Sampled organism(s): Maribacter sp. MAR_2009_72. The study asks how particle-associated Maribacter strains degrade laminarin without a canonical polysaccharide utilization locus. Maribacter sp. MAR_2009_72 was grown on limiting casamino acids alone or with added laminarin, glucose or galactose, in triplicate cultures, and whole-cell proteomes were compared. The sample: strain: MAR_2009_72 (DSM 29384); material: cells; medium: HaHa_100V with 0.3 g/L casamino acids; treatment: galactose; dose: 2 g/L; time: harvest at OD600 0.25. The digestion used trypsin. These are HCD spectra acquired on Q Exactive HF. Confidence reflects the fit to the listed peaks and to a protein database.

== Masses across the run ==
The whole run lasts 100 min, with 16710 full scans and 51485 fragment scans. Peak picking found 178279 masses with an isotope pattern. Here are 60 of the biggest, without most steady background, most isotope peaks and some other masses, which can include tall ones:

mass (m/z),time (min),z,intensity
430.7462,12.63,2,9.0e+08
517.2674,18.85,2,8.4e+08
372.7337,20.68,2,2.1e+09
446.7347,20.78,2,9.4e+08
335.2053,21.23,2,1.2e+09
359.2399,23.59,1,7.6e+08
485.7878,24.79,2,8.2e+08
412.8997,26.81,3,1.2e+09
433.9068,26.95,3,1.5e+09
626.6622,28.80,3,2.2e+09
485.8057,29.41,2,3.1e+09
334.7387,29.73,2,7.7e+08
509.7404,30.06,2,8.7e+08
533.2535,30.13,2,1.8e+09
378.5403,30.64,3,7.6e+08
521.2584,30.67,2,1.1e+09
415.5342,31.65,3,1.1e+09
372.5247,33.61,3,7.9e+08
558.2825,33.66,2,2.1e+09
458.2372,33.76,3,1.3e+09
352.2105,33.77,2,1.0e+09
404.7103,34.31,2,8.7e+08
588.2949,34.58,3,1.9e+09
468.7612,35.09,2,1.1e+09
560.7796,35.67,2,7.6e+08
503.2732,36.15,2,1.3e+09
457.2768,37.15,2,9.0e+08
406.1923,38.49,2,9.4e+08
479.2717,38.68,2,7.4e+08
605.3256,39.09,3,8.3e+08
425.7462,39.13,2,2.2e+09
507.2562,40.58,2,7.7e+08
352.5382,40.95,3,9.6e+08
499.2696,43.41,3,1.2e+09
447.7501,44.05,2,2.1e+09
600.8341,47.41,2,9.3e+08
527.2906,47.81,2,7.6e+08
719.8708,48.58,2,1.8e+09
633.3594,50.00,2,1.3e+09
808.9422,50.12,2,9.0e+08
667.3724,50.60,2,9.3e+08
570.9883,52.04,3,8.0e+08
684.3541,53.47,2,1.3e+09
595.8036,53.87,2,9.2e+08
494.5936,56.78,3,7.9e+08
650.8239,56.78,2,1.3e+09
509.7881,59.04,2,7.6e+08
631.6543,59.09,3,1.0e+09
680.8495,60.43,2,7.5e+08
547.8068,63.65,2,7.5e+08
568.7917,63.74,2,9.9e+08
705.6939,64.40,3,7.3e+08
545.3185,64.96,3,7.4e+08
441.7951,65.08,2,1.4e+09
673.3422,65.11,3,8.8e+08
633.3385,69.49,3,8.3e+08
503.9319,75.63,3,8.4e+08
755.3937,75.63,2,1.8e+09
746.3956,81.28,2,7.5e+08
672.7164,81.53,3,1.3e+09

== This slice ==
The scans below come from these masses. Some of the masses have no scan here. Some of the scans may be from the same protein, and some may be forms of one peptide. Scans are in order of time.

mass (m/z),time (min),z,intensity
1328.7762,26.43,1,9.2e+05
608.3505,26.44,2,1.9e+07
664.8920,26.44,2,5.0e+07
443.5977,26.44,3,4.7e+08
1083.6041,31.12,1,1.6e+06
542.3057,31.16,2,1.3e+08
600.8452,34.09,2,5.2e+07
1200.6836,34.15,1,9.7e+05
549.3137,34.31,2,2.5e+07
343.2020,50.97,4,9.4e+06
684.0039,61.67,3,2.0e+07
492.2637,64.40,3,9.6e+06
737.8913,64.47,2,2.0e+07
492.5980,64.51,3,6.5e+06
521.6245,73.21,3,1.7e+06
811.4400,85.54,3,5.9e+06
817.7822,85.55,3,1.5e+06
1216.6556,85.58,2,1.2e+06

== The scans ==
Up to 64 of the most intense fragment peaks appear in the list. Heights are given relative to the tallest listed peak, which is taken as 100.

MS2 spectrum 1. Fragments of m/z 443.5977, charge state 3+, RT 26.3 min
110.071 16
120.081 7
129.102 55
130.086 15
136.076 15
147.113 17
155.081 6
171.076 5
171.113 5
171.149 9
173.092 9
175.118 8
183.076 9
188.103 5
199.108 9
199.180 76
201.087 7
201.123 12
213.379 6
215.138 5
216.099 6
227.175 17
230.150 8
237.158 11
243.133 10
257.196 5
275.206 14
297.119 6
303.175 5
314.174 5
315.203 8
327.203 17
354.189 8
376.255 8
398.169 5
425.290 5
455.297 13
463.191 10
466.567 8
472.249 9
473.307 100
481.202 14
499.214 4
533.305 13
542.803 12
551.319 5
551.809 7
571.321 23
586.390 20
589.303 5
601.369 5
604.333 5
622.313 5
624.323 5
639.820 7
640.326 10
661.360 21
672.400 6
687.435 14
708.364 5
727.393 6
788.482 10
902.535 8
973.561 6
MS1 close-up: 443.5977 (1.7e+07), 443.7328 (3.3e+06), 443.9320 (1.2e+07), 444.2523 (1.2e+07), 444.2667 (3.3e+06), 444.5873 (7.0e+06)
Ion assignments: 147.11: y1; 275.21: y2; 376.26: y3; 473.31: y4; 237.16: y4^2+; 586.39: y5; 687.44: y6; 788.48: y7; 902.54: y8; 973.56: y9; 551.81: y10^2+; 227.18: b2; 129.10: y1-18; 130.09: y1-17; 257.20: y2-18; 455.30: y4-18; 542.80: y10-18^2+; 199.18: a2; 171.11: int PT-28; 173.09: int EA-28; 183.08: int EA-18; 188.10: int NT-28; 199.11: int PT; 201.09: int EA; 215.14: int TI; 216.10: int NT; 230.15: int TK; 243.13: int IE; 327.20: int PTK
Shortlist:
1. LIEANTTIPTKK, 99%
Source protein: Chaperone protein DnaK (dnaK, A0A1H4QIP0, Maribacter dokdonensis)
Probably mixed in: TRDVVVGAGSTLR (3+, m/z 444.25): 175.12: y1; 472.25: b4; 533.31: y5; 571.32: b5; 661.36: y7

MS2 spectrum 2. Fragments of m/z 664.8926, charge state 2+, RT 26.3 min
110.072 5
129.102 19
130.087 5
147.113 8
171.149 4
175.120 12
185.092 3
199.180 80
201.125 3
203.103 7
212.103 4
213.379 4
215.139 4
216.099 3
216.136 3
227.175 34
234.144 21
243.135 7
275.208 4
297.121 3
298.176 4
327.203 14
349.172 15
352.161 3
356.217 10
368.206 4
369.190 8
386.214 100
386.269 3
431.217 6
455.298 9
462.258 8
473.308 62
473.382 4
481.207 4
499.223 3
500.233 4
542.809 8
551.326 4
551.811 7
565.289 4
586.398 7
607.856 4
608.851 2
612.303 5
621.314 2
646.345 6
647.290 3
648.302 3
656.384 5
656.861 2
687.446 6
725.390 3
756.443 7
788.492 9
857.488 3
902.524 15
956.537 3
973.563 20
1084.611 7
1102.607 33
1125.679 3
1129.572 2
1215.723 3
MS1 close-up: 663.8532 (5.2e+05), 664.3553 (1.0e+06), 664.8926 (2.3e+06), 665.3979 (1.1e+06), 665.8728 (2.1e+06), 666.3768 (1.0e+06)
Same neutral mass as scan 1, at another charge and at about the same time. Recurring here: scan 1's y2, y4, y5, y6, y7, y8, y9 and y10^2+.
Ion assignments: 147.11: y1; 275.21: y2; 473.31: y4; 586.40: y5; 687.45: y6; 788.49: y7; 902.52: y8; 973.56: y9; 1102.61: y10; 551.81: y10^2+; 227.18: b2; 356.22: b3; 129.10: y1-18; 130.09: y1-17; 455.30: y4-18; 956.54: y9-17; 1084.61: y10-18; 542.81: y10-18^2+; 725.39: b7-18; 199.18: a2; 656.38: prec-17^2+; 185.09: int TT-18; 203.10: int TT; 215.14: int TI; 216.10: int NT; 243.14: int IE; 327.20: int PTK
Shortlist:
1. LIEANTTIPTKK, 99%
Source protein: Chaperone protein DnaK (dnaK, A0A1H4QIP0, Maribacter dokdonensis)

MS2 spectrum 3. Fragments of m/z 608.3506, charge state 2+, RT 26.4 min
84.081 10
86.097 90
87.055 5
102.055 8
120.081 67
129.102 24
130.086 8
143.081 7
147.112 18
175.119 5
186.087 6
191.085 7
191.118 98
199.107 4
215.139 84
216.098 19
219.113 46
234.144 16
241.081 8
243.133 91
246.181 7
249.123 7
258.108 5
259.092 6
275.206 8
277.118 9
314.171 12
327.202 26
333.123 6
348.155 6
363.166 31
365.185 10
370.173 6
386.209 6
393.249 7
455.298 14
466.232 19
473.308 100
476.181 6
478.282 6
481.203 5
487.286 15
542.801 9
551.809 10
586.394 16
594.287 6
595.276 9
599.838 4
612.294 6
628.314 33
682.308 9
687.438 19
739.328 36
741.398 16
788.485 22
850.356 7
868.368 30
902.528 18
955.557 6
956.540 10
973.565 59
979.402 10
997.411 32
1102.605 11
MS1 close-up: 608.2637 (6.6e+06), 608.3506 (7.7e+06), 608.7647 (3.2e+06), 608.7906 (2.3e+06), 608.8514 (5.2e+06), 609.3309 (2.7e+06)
Relative to scan 2, the neutral mass is about 113.08 Da lighter. The two peak together, so the shorter may have broken off the longer in the ion source. The peaks in common include that scan's y4, y5, y6, y7, y8, y9, y10 and y10^2+. Shifted by that mass: scan 2's b3 to 243.13 (b2 here).
Ion assignments: 147.11: y1; 275.21: y2; 473.31: y4; 586.39: y5; 687.44: y6; 788.49: y7; 902.53: y8; 973.57: y9; 487.29: y9^2+; 1102.61: y10; 551.81: y10^2+; 243.13: b2; 314.17: b3; 129.10: y1-18; 130.09: y1-17; 455.30: y4-18; 955.56: y9-18; 956.54: y9-17; 478.28: y9-18^2+; 542.80: y10-18^2+; 612.29: b6-18; 215.14: a2; 599.84: prec-17^2+; 186.09: int AN; 199.11: int PT; 216.10: int NT; 327.20: int PTK; 84.08: immonium K-17; 86.10: immonium L/I; 87.06: immonium N; 102.06: immonium E
Shortlist:
1. IEANTTIPTKK, 99%
Source protein: Chaperone protein DnaK (dnaK, A0A1H4QIP0, Maribacter dokdonensis)

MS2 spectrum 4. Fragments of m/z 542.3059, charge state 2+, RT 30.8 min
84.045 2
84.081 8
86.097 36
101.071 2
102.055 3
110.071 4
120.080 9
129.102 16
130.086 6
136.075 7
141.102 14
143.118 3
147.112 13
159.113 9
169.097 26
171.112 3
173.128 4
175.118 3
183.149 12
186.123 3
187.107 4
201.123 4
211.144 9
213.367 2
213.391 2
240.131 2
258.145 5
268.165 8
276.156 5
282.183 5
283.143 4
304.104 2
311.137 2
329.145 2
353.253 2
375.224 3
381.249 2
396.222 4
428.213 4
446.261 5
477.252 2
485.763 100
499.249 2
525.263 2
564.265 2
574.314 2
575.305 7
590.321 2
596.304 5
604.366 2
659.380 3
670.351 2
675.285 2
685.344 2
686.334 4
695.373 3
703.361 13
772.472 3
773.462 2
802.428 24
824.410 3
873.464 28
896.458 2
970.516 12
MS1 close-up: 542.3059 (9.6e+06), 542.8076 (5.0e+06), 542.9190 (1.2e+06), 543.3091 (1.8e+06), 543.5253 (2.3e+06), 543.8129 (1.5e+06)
Ion assignments: 147.11: y1; 276.16: y2; 375.22: y3; 446.26: y4; 575.31: y5; 703.36: y6; 802.43: y7; 873.46: y8; 970.52: y9; 485.76: y9^2+; 211.14: b2; 282.18: b3; 381.25: b4; 129.10: y1-18; 130.09: y1-17; 258.15: y2-18; 685.34: y6-18; 686.33: y6-17; 477.25: y9-17^2+; 183.15: a2; 353.25: a4; 141.10: int PA-28; 143.12: int AV-28; 169.10: int PA; 171.11: int AV; 268.17: int PAV; 311.14: int QEA-18; 329.15: int QEA; 396.22: int PAVQ; 428.21: int AVQE; 525.26: int PAVQE; 596.30: int PAVQEA; 84.05: immonium E-18; 84.08: immonium K-17; 86.10: immonium L/I; 101.07: immonium Q; 102.06: immonium E
Shortlist:
1. IPAVQEAVEK, 99%
Source protein: Chaperone protein DnaK (dnaK, A0A1H4QIP0, Maribacter dokdonensis)

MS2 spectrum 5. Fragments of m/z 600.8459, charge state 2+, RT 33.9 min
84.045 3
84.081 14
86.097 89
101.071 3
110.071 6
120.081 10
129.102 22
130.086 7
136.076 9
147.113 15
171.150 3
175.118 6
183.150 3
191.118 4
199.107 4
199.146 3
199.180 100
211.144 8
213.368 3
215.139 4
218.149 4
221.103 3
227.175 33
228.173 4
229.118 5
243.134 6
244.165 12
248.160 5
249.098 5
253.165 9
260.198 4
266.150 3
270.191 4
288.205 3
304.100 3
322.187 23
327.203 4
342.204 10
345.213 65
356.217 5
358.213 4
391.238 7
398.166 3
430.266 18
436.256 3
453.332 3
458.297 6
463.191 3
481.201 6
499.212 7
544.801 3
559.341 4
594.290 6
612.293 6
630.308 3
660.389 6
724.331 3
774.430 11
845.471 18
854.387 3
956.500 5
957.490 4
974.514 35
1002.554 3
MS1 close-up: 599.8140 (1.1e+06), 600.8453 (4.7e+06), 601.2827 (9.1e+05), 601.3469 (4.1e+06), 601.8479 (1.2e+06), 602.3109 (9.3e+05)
Compared with scan 2, the neutral mass is about 128.09 Da lighter. Recurring here: that scan's b2, b3 and y1. Shifted by that mass: scan 2's y4 to 345.21 (y3 here), y5 to 458.30 (y4 here), y6 to 559.34 (y5 here), y7 to 660.39 (y6 here), y8 to 774.43 (y7 here).
Ion assignments: 147.11: y1; 248.16: y2; 345.21: y3; 458.30: y4; 559.34: y5; 660.39: y6; 774.43: y7; 845.47: y8; 974.51: y9; 227.18: b2; 356.22: b3; 129.10: y1-18; 130.09: y1-17; 327.20: y3-18; 322.19: y6-17^2+; 956.50: y9-18; 957.49: y9-17; 199.18: a2; 183.15: int IP-28; 199.11: int PT; 211.14: int IP; 215.14: int TI; 243.13: int IE; 84.05: immonium E-18; 84.08: immonium K-17; 86.10: immonium L/I
Shortlist:
1. LIEANTTIPTK, 99%
Source protein: Chaperone protein DnaK (dnaK, A0A1H4QIP0, Maribacter dokdonensis)

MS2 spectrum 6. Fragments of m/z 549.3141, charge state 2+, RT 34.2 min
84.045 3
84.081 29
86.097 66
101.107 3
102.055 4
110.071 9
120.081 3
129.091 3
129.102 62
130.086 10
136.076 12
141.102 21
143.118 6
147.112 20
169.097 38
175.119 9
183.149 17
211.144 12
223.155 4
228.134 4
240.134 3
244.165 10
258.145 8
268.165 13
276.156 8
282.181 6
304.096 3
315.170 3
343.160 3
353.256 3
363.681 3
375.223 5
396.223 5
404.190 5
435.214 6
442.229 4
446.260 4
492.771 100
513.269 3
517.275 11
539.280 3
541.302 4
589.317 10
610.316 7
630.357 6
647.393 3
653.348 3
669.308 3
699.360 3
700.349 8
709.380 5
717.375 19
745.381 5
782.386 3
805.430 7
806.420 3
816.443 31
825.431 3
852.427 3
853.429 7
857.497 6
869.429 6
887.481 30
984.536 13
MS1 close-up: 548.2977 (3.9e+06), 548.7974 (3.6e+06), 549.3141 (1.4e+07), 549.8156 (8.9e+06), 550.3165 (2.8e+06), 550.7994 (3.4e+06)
Compared with scan 4, this peptide measures about 14.02 Da heavier. The peaks in common include scan 4's b2, b3, y1, y2, y3 and y4. Shifted by that mass: scan 4's y5 to 589.32, y6 to 717.38, y7 to 816.44, y8 to 887.48, y9 to 984.54.
Ion assignments: 147.11: y1; 276.16: y2; 375.22: y3; 446.26: y4; 589.32: y5; 717.38: y6; 816.44: y7; 887.48: y8; 984.54: y9; 492.77: y9^2+; 211.14: b2; 282.18: b3; 129.10: y1-18; 130.09: y1-17; 258.15: y2-18; 699.36: y6-18; 700.35: y6-17; 183.15: a2; 141.10: int PA-28; 169.10: int PA; 228.13: int VQ; 268.17: int PAV; 343.16: int QE(+14.02)A; 396.22: int PAVQ; 442.23: int AVQE(+14.02); 539.28: int PAVQE(+14.02); 610.32: int PAVQE(+14.02)A; 84.05: immonium E-18; 84.08: immonium K-17; 86.10: immonium L/I; 101.11: immonium K; 102.06: immonium E
Shortlist:
1. IPAVQE(+14.02)AVEK, 90%
Source protein: Chaperone protein DnaK (dnaK, A0A1H4QIP0, Maribacter dokdonensis)

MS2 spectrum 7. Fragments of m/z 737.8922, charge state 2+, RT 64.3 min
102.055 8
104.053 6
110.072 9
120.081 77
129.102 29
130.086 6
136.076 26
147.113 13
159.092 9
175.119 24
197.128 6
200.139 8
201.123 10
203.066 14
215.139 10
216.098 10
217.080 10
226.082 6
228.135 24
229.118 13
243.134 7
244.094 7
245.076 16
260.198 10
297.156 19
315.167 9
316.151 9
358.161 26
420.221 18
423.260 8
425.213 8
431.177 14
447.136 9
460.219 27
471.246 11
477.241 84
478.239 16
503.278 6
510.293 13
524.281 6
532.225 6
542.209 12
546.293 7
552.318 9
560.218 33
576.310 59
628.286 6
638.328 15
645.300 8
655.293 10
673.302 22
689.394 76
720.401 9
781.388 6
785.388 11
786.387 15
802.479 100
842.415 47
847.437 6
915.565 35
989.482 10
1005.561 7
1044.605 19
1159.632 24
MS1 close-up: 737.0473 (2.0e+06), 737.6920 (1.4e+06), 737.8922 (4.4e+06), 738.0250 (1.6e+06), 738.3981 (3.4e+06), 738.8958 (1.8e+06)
Ion assignments: 175.12: y1; 420.22: y4; 477.24: y5; 576.31: y6; 689.39: y7; 802.48: y8; 915.57: y9; 1044.61: y10; 1159.63: y11; 203.07: b2; 316.15: b3; 431.18: b4; 560.22: b5; 673.30: b6; 786.39: b7; 460.22: y5-17; 542.21: b5-18; 655.29: b6-18; 532.23: a5; 201.12: int DI-28; 215.14: int EI-28; 217.08: int DE-28; 229.12: int DI; 243.13: int EI; 245.08: int DE; 358.16: int IDE; 471.25: int IDEI; 102.06: immonium E
Shortlist:
1. SDIDEIILVGGSTR, 99%
Source protein: Chaperone protein DnaK (dnaK, A0A1H4QIP0, Maribacter dokdonensis)
Probably mixed in: ASFGNKELFNNFGFNVSYR (3+, m/z 737.69): 425.21: y3; 524.28: y4; 638.33: y5; 842.42: y7; 847.44: b8; 989.48: y8

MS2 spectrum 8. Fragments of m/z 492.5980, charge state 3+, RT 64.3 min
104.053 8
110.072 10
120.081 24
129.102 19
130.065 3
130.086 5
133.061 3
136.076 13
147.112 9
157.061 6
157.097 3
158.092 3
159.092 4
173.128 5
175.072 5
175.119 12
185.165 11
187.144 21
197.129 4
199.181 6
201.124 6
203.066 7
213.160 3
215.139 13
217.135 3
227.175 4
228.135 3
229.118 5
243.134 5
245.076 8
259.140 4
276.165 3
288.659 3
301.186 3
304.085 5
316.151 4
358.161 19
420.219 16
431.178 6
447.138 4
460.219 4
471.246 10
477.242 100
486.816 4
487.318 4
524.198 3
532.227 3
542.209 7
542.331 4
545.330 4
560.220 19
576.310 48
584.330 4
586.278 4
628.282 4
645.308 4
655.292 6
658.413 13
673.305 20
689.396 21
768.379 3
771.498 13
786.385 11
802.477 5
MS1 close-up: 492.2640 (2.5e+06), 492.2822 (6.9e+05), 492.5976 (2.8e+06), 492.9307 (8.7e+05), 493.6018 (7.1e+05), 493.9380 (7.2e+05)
Ion assignments: 175.12: y1; 276.17: y2; 420.22: y4; 477.24: y5; 576.31: y6; 288.66: y6^2+; 689.40: y7; 802.48: y8; 203.07: b2; 316.15: b3; 431.18: b4; 560.22: b5; 673.31: b6; 786.39: b7; 158.09: y1-17; 259.14: y2-17; 460.22: y5-17; 542.21: b5-18; 655.29: b6-18; 768.38: b7-18; 175.07: a2; 532.23: a5; 645.31: a6; 129.10: int VG-28; 157.10: int VG; 185.17: int LV-28; 199.18: int II-28; 201.12: int DI-28; 213.16: int LV; 215.14: int EI-28; 227.18: int II; 229.12: int DI; 243.13: int EI; 245.08: int DE; 358.16: int IDE; 471.25: int IDEI
Shortlist:
1. SDIDEIILVGGSTR at M+1, 99%
Source protein: Chaperone protein DnaK (dnaK, A0A1H4QIP0, Maribacter dokdonensis)

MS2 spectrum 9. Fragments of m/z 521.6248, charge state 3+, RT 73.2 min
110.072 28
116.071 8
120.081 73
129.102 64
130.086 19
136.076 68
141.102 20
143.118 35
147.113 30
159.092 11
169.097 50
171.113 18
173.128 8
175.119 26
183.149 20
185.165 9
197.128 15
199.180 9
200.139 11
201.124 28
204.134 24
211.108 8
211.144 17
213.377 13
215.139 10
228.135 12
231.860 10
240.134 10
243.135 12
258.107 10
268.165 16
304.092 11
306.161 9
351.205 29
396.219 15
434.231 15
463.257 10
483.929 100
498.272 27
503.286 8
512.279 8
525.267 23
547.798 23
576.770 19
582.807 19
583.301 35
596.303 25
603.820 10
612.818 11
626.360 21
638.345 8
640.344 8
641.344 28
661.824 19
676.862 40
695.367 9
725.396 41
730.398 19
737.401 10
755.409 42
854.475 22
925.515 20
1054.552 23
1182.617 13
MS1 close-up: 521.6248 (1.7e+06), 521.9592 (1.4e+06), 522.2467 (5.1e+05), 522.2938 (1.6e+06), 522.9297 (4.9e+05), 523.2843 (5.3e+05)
Against scan 4, the neutral mass is about 479.26 Da heavier. Shared peaks include that scan's b2 and y1. Moved by the same mass: scan 4's y2 to 755.41 (y6 here), y3 to 854.48 (y7 here), y4 to 925.52 (y8 here), y5 to 1054.55 (y9 here), y6 to 1182.62 (y10 here).
Ion assignments: 147.11: y1; 204.13: y2; 351.21: y3; 498.27: y4; 626.36: y5; 755.41: y6; 854.48: y7; 925.52: y8; 463.26: y8^2+; 1054.55: y9; 1182.62: y10; 641.34: y11^2+; 676.86: y12^2+; 725.40: y13^2+; 483.93: y13^3+; 211.14: b2; 638.35: b6; 129.10: y1-18; 130.09: y1-17; 737.40: y6-18; 582.81: y10-18^2+; 583.30: y10-17^2+; 183.15: a2; 141.10: int PA-28; 143.12: int AV-28; 169.10: int PA; 171.11: int AV; 200.14: int VQ-28; 228.14: int VQ; 258.11: int QE; 268.17: int PAV; 525.27: int PAVQE; 596.30: int PAVQEA; 120.08: immonium F
Shortlist:
1. IPAVQEAVEKFFGK, 99%
Source protein: Chaperone protein DnaK (dnaK, A0A1H4QIP0, Maribacter dokdonensis)

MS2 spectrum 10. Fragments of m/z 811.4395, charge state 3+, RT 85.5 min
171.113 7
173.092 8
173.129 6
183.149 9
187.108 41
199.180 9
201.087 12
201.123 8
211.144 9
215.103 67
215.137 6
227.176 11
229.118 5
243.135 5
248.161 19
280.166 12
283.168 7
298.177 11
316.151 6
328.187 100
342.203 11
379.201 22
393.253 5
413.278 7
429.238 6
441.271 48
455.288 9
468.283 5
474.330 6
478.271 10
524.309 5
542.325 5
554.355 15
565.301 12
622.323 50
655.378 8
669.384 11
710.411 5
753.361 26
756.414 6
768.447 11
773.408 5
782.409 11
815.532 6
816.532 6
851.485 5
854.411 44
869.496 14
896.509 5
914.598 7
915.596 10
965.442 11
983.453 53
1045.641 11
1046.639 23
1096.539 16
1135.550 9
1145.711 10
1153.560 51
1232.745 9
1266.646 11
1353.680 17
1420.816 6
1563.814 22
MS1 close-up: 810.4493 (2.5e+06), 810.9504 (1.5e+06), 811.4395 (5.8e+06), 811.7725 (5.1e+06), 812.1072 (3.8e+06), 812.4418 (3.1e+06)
Ion assignments: 248.16: y2; 379.20: y3; 478.27: y4; 565.30: y5; 622.32: y6; 753.36: y7; 854.41: y8; 983.45: y9; 1096.54: y10; 1153.56: y11; 1266.65: y12; 1353.68: y13; 1563.81: y15; 782.41: y15^2+; 215.10: b2; 328.19: b3; 441.27: b4; 554.36: b5; 669.38: b6; 768.45: b7; 869.50: b8; 965.44: y9-18; 1135.55: y11-18; 773.41: y15-18^2+; 851.49: b8-18; 187.11: a2; 413.28: a4; 171.11: int LG; 173.13: int VT-28; 183.15: int PL-28; 199.18: int LL-28; 201.12: int VT; 211.14: int PL; 215.14: int IE-28; 227.18: int LL; 229.12: int LD; 243.14: int IE; 280.17: int VTP-18; 298.18: int VTP; 316.15: int DVT; 342.20: int LLD; 429.24: int LDVT; 455.29: int LLLD; 468.28: int PLSLG
Shortlist:
1. DVLLLDVTPLSLGIETMGSVMTK, 99%
Source protein: Chaperone protein DnaK (dnaK, A0A1H4QIP0, Maribacter dokdonensis)

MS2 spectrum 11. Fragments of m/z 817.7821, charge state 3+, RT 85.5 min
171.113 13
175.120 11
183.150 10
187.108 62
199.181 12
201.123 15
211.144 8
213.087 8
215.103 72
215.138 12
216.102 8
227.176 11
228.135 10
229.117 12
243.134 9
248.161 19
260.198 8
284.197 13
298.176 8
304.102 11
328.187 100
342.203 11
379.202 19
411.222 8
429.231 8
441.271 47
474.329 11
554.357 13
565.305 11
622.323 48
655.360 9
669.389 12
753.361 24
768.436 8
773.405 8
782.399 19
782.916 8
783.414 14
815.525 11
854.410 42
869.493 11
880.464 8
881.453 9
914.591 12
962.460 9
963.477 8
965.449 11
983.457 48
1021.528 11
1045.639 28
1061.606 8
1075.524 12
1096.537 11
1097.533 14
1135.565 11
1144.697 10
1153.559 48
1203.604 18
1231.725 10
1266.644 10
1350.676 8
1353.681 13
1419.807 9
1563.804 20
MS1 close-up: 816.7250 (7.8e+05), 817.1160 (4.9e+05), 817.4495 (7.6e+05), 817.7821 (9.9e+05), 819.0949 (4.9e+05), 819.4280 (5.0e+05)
Ion assignments: 248.16: y2; 379.20: y3; 565.31: y5; 622.32: y6; 753.36: y7; 854.41: y8; 983.46: y9; 1096.54: y10; 1153.56: y11; 1266.64: y12; 1353.68: y13; 215.10: b2; 328.19: b3; 441.27: b4; 554.36: b5; 669.39: b6; 869.49: b8; 965.45: y9-18; 881.45: y17-18^2+; 187.11: a2; 171.11: int LG; 199.18: int LL-28; 201.12: int VT; 215.14: int IE-28; 227.18: int LL; 229.12: int LD; 243.13: int IE; 284.20: int LGI; 342.20: int LLD; 429.23: int LDVT; 1097.53: y10 isotope
Shortlist:
1. DVLLLDVTP(+15.99)LSLGIETMGSVMTK at M+3, 90%
Source protein: Chaperone protein DnaK (dnaK, A0A1H4QIP0, Maribacter dokdonensis)

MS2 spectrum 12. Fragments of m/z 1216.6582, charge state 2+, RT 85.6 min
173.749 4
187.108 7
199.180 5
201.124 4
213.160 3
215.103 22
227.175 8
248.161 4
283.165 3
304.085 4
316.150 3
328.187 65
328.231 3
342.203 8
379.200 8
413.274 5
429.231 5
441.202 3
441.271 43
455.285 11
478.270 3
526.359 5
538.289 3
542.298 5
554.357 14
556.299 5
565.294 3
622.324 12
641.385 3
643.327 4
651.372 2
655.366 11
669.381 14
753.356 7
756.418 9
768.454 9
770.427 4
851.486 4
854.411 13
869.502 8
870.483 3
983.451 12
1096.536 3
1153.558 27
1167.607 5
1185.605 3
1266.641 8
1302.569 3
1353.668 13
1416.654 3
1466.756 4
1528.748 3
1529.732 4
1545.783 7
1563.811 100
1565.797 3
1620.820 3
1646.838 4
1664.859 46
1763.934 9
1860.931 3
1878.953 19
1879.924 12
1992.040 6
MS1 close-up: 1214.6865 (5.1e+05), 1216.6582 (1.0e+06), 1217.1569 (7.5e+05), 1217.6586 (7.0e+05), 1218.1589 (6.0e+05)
Same neutral mass as scan 10, at another charge and at about the same time. Recurring here: scan 10's y7, y8, y9, y10, y11, y12, y13 and y15.
Ion assignments: 248.16: y2; 379.20: y3; 478.27: y4; 622.32: y6; 753.36: y7; 854.41: y8; 983.45: y9; 1096.54: y10; 1153.56: y11; 1266.64: y12; 1353.67: y13; 1466.76: y14; 1563.81: y15; 1664.86: y16; 1763.93: y17; 1878.95: y18; 1992.04: y19; 215.10: b2; 328.19: b3; 441.27: b4; 554.36: b5; 669.38: b6; 768.45: b7; 869.50: b8; 1646.84: y16-18; 1860.93: y18-18; 651.37: b6-18; 851.49: b8-18; 187.11: a2; 413.27: a4; 526.36: a5; 641.39: a6; 199.18: int LL-28; 201.12: int VT; 213.16: int VL; 227.18: int LL; 316.15: int DVT; 342.20: int LLD; 429.23: int LDVT; 455.29: int LLLD
Shortlist:
1. DVLLLDVTPLSLGIETMGSVMTK, 99%
Source protein: Chaperone protein DnaK (dnaK, A0A1H4QIP0, Maribacter dokdonensis)

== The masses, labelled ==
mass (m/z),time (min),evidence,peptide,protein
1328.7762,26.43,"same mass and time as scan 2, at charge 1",LIEANTTIPTKK,dnaK
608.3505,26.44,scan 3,IEANTTIPTKK,dnaK
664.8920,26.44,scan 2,LIEANTTIPTKK,dnaK
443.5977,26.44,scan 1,LIEANTTIPTKK,dnaK
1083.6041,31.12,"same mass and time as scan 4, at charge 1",IPAVQEAVEK,dnaK
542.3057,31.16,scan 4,IPAVQEAVEK,dnaK
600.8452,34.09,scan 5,LIEANTTIPTK,dnaK
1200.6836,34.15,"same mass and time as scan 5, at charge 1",LIEANTTIPTK,dnaK
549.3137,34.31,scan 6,IPAVQE(+14.02)AVEK,dnaK
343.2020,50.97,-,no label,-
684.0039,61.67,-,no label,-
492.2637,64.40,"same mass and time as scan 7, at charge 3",SDIDEIILVGGSTR,dnaK
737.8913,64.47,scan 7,SDIDEIILVGGSTR,dnaK
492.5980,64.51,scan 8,SDIDEIILVGGSTR at M+1,dnaK
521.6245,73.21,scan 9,IPAVQEAVEKFFGK,dnaK
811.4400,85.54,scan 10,DVLLLDVTPLSLGIETMGSVMTK,dnaK
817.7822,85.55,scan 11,DVLLLDVTP(+15.99)LSLGIETMGSVMTK at M+3,dnaK
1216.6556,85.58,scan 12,DVLLLDVTPLSLGIETMGSVMTK,dnaK

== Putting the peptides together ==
- Scans 1, 2, 3, 4, 5, 6, 7, 8, 9, 10, 11 and 12: 7 peptides of Chaperone protein DnaK (dnaK, A0A1H4QIP0, Maribacter dokdonensis). These scans cover residues 326-353 and 382-416 of its 634 residues.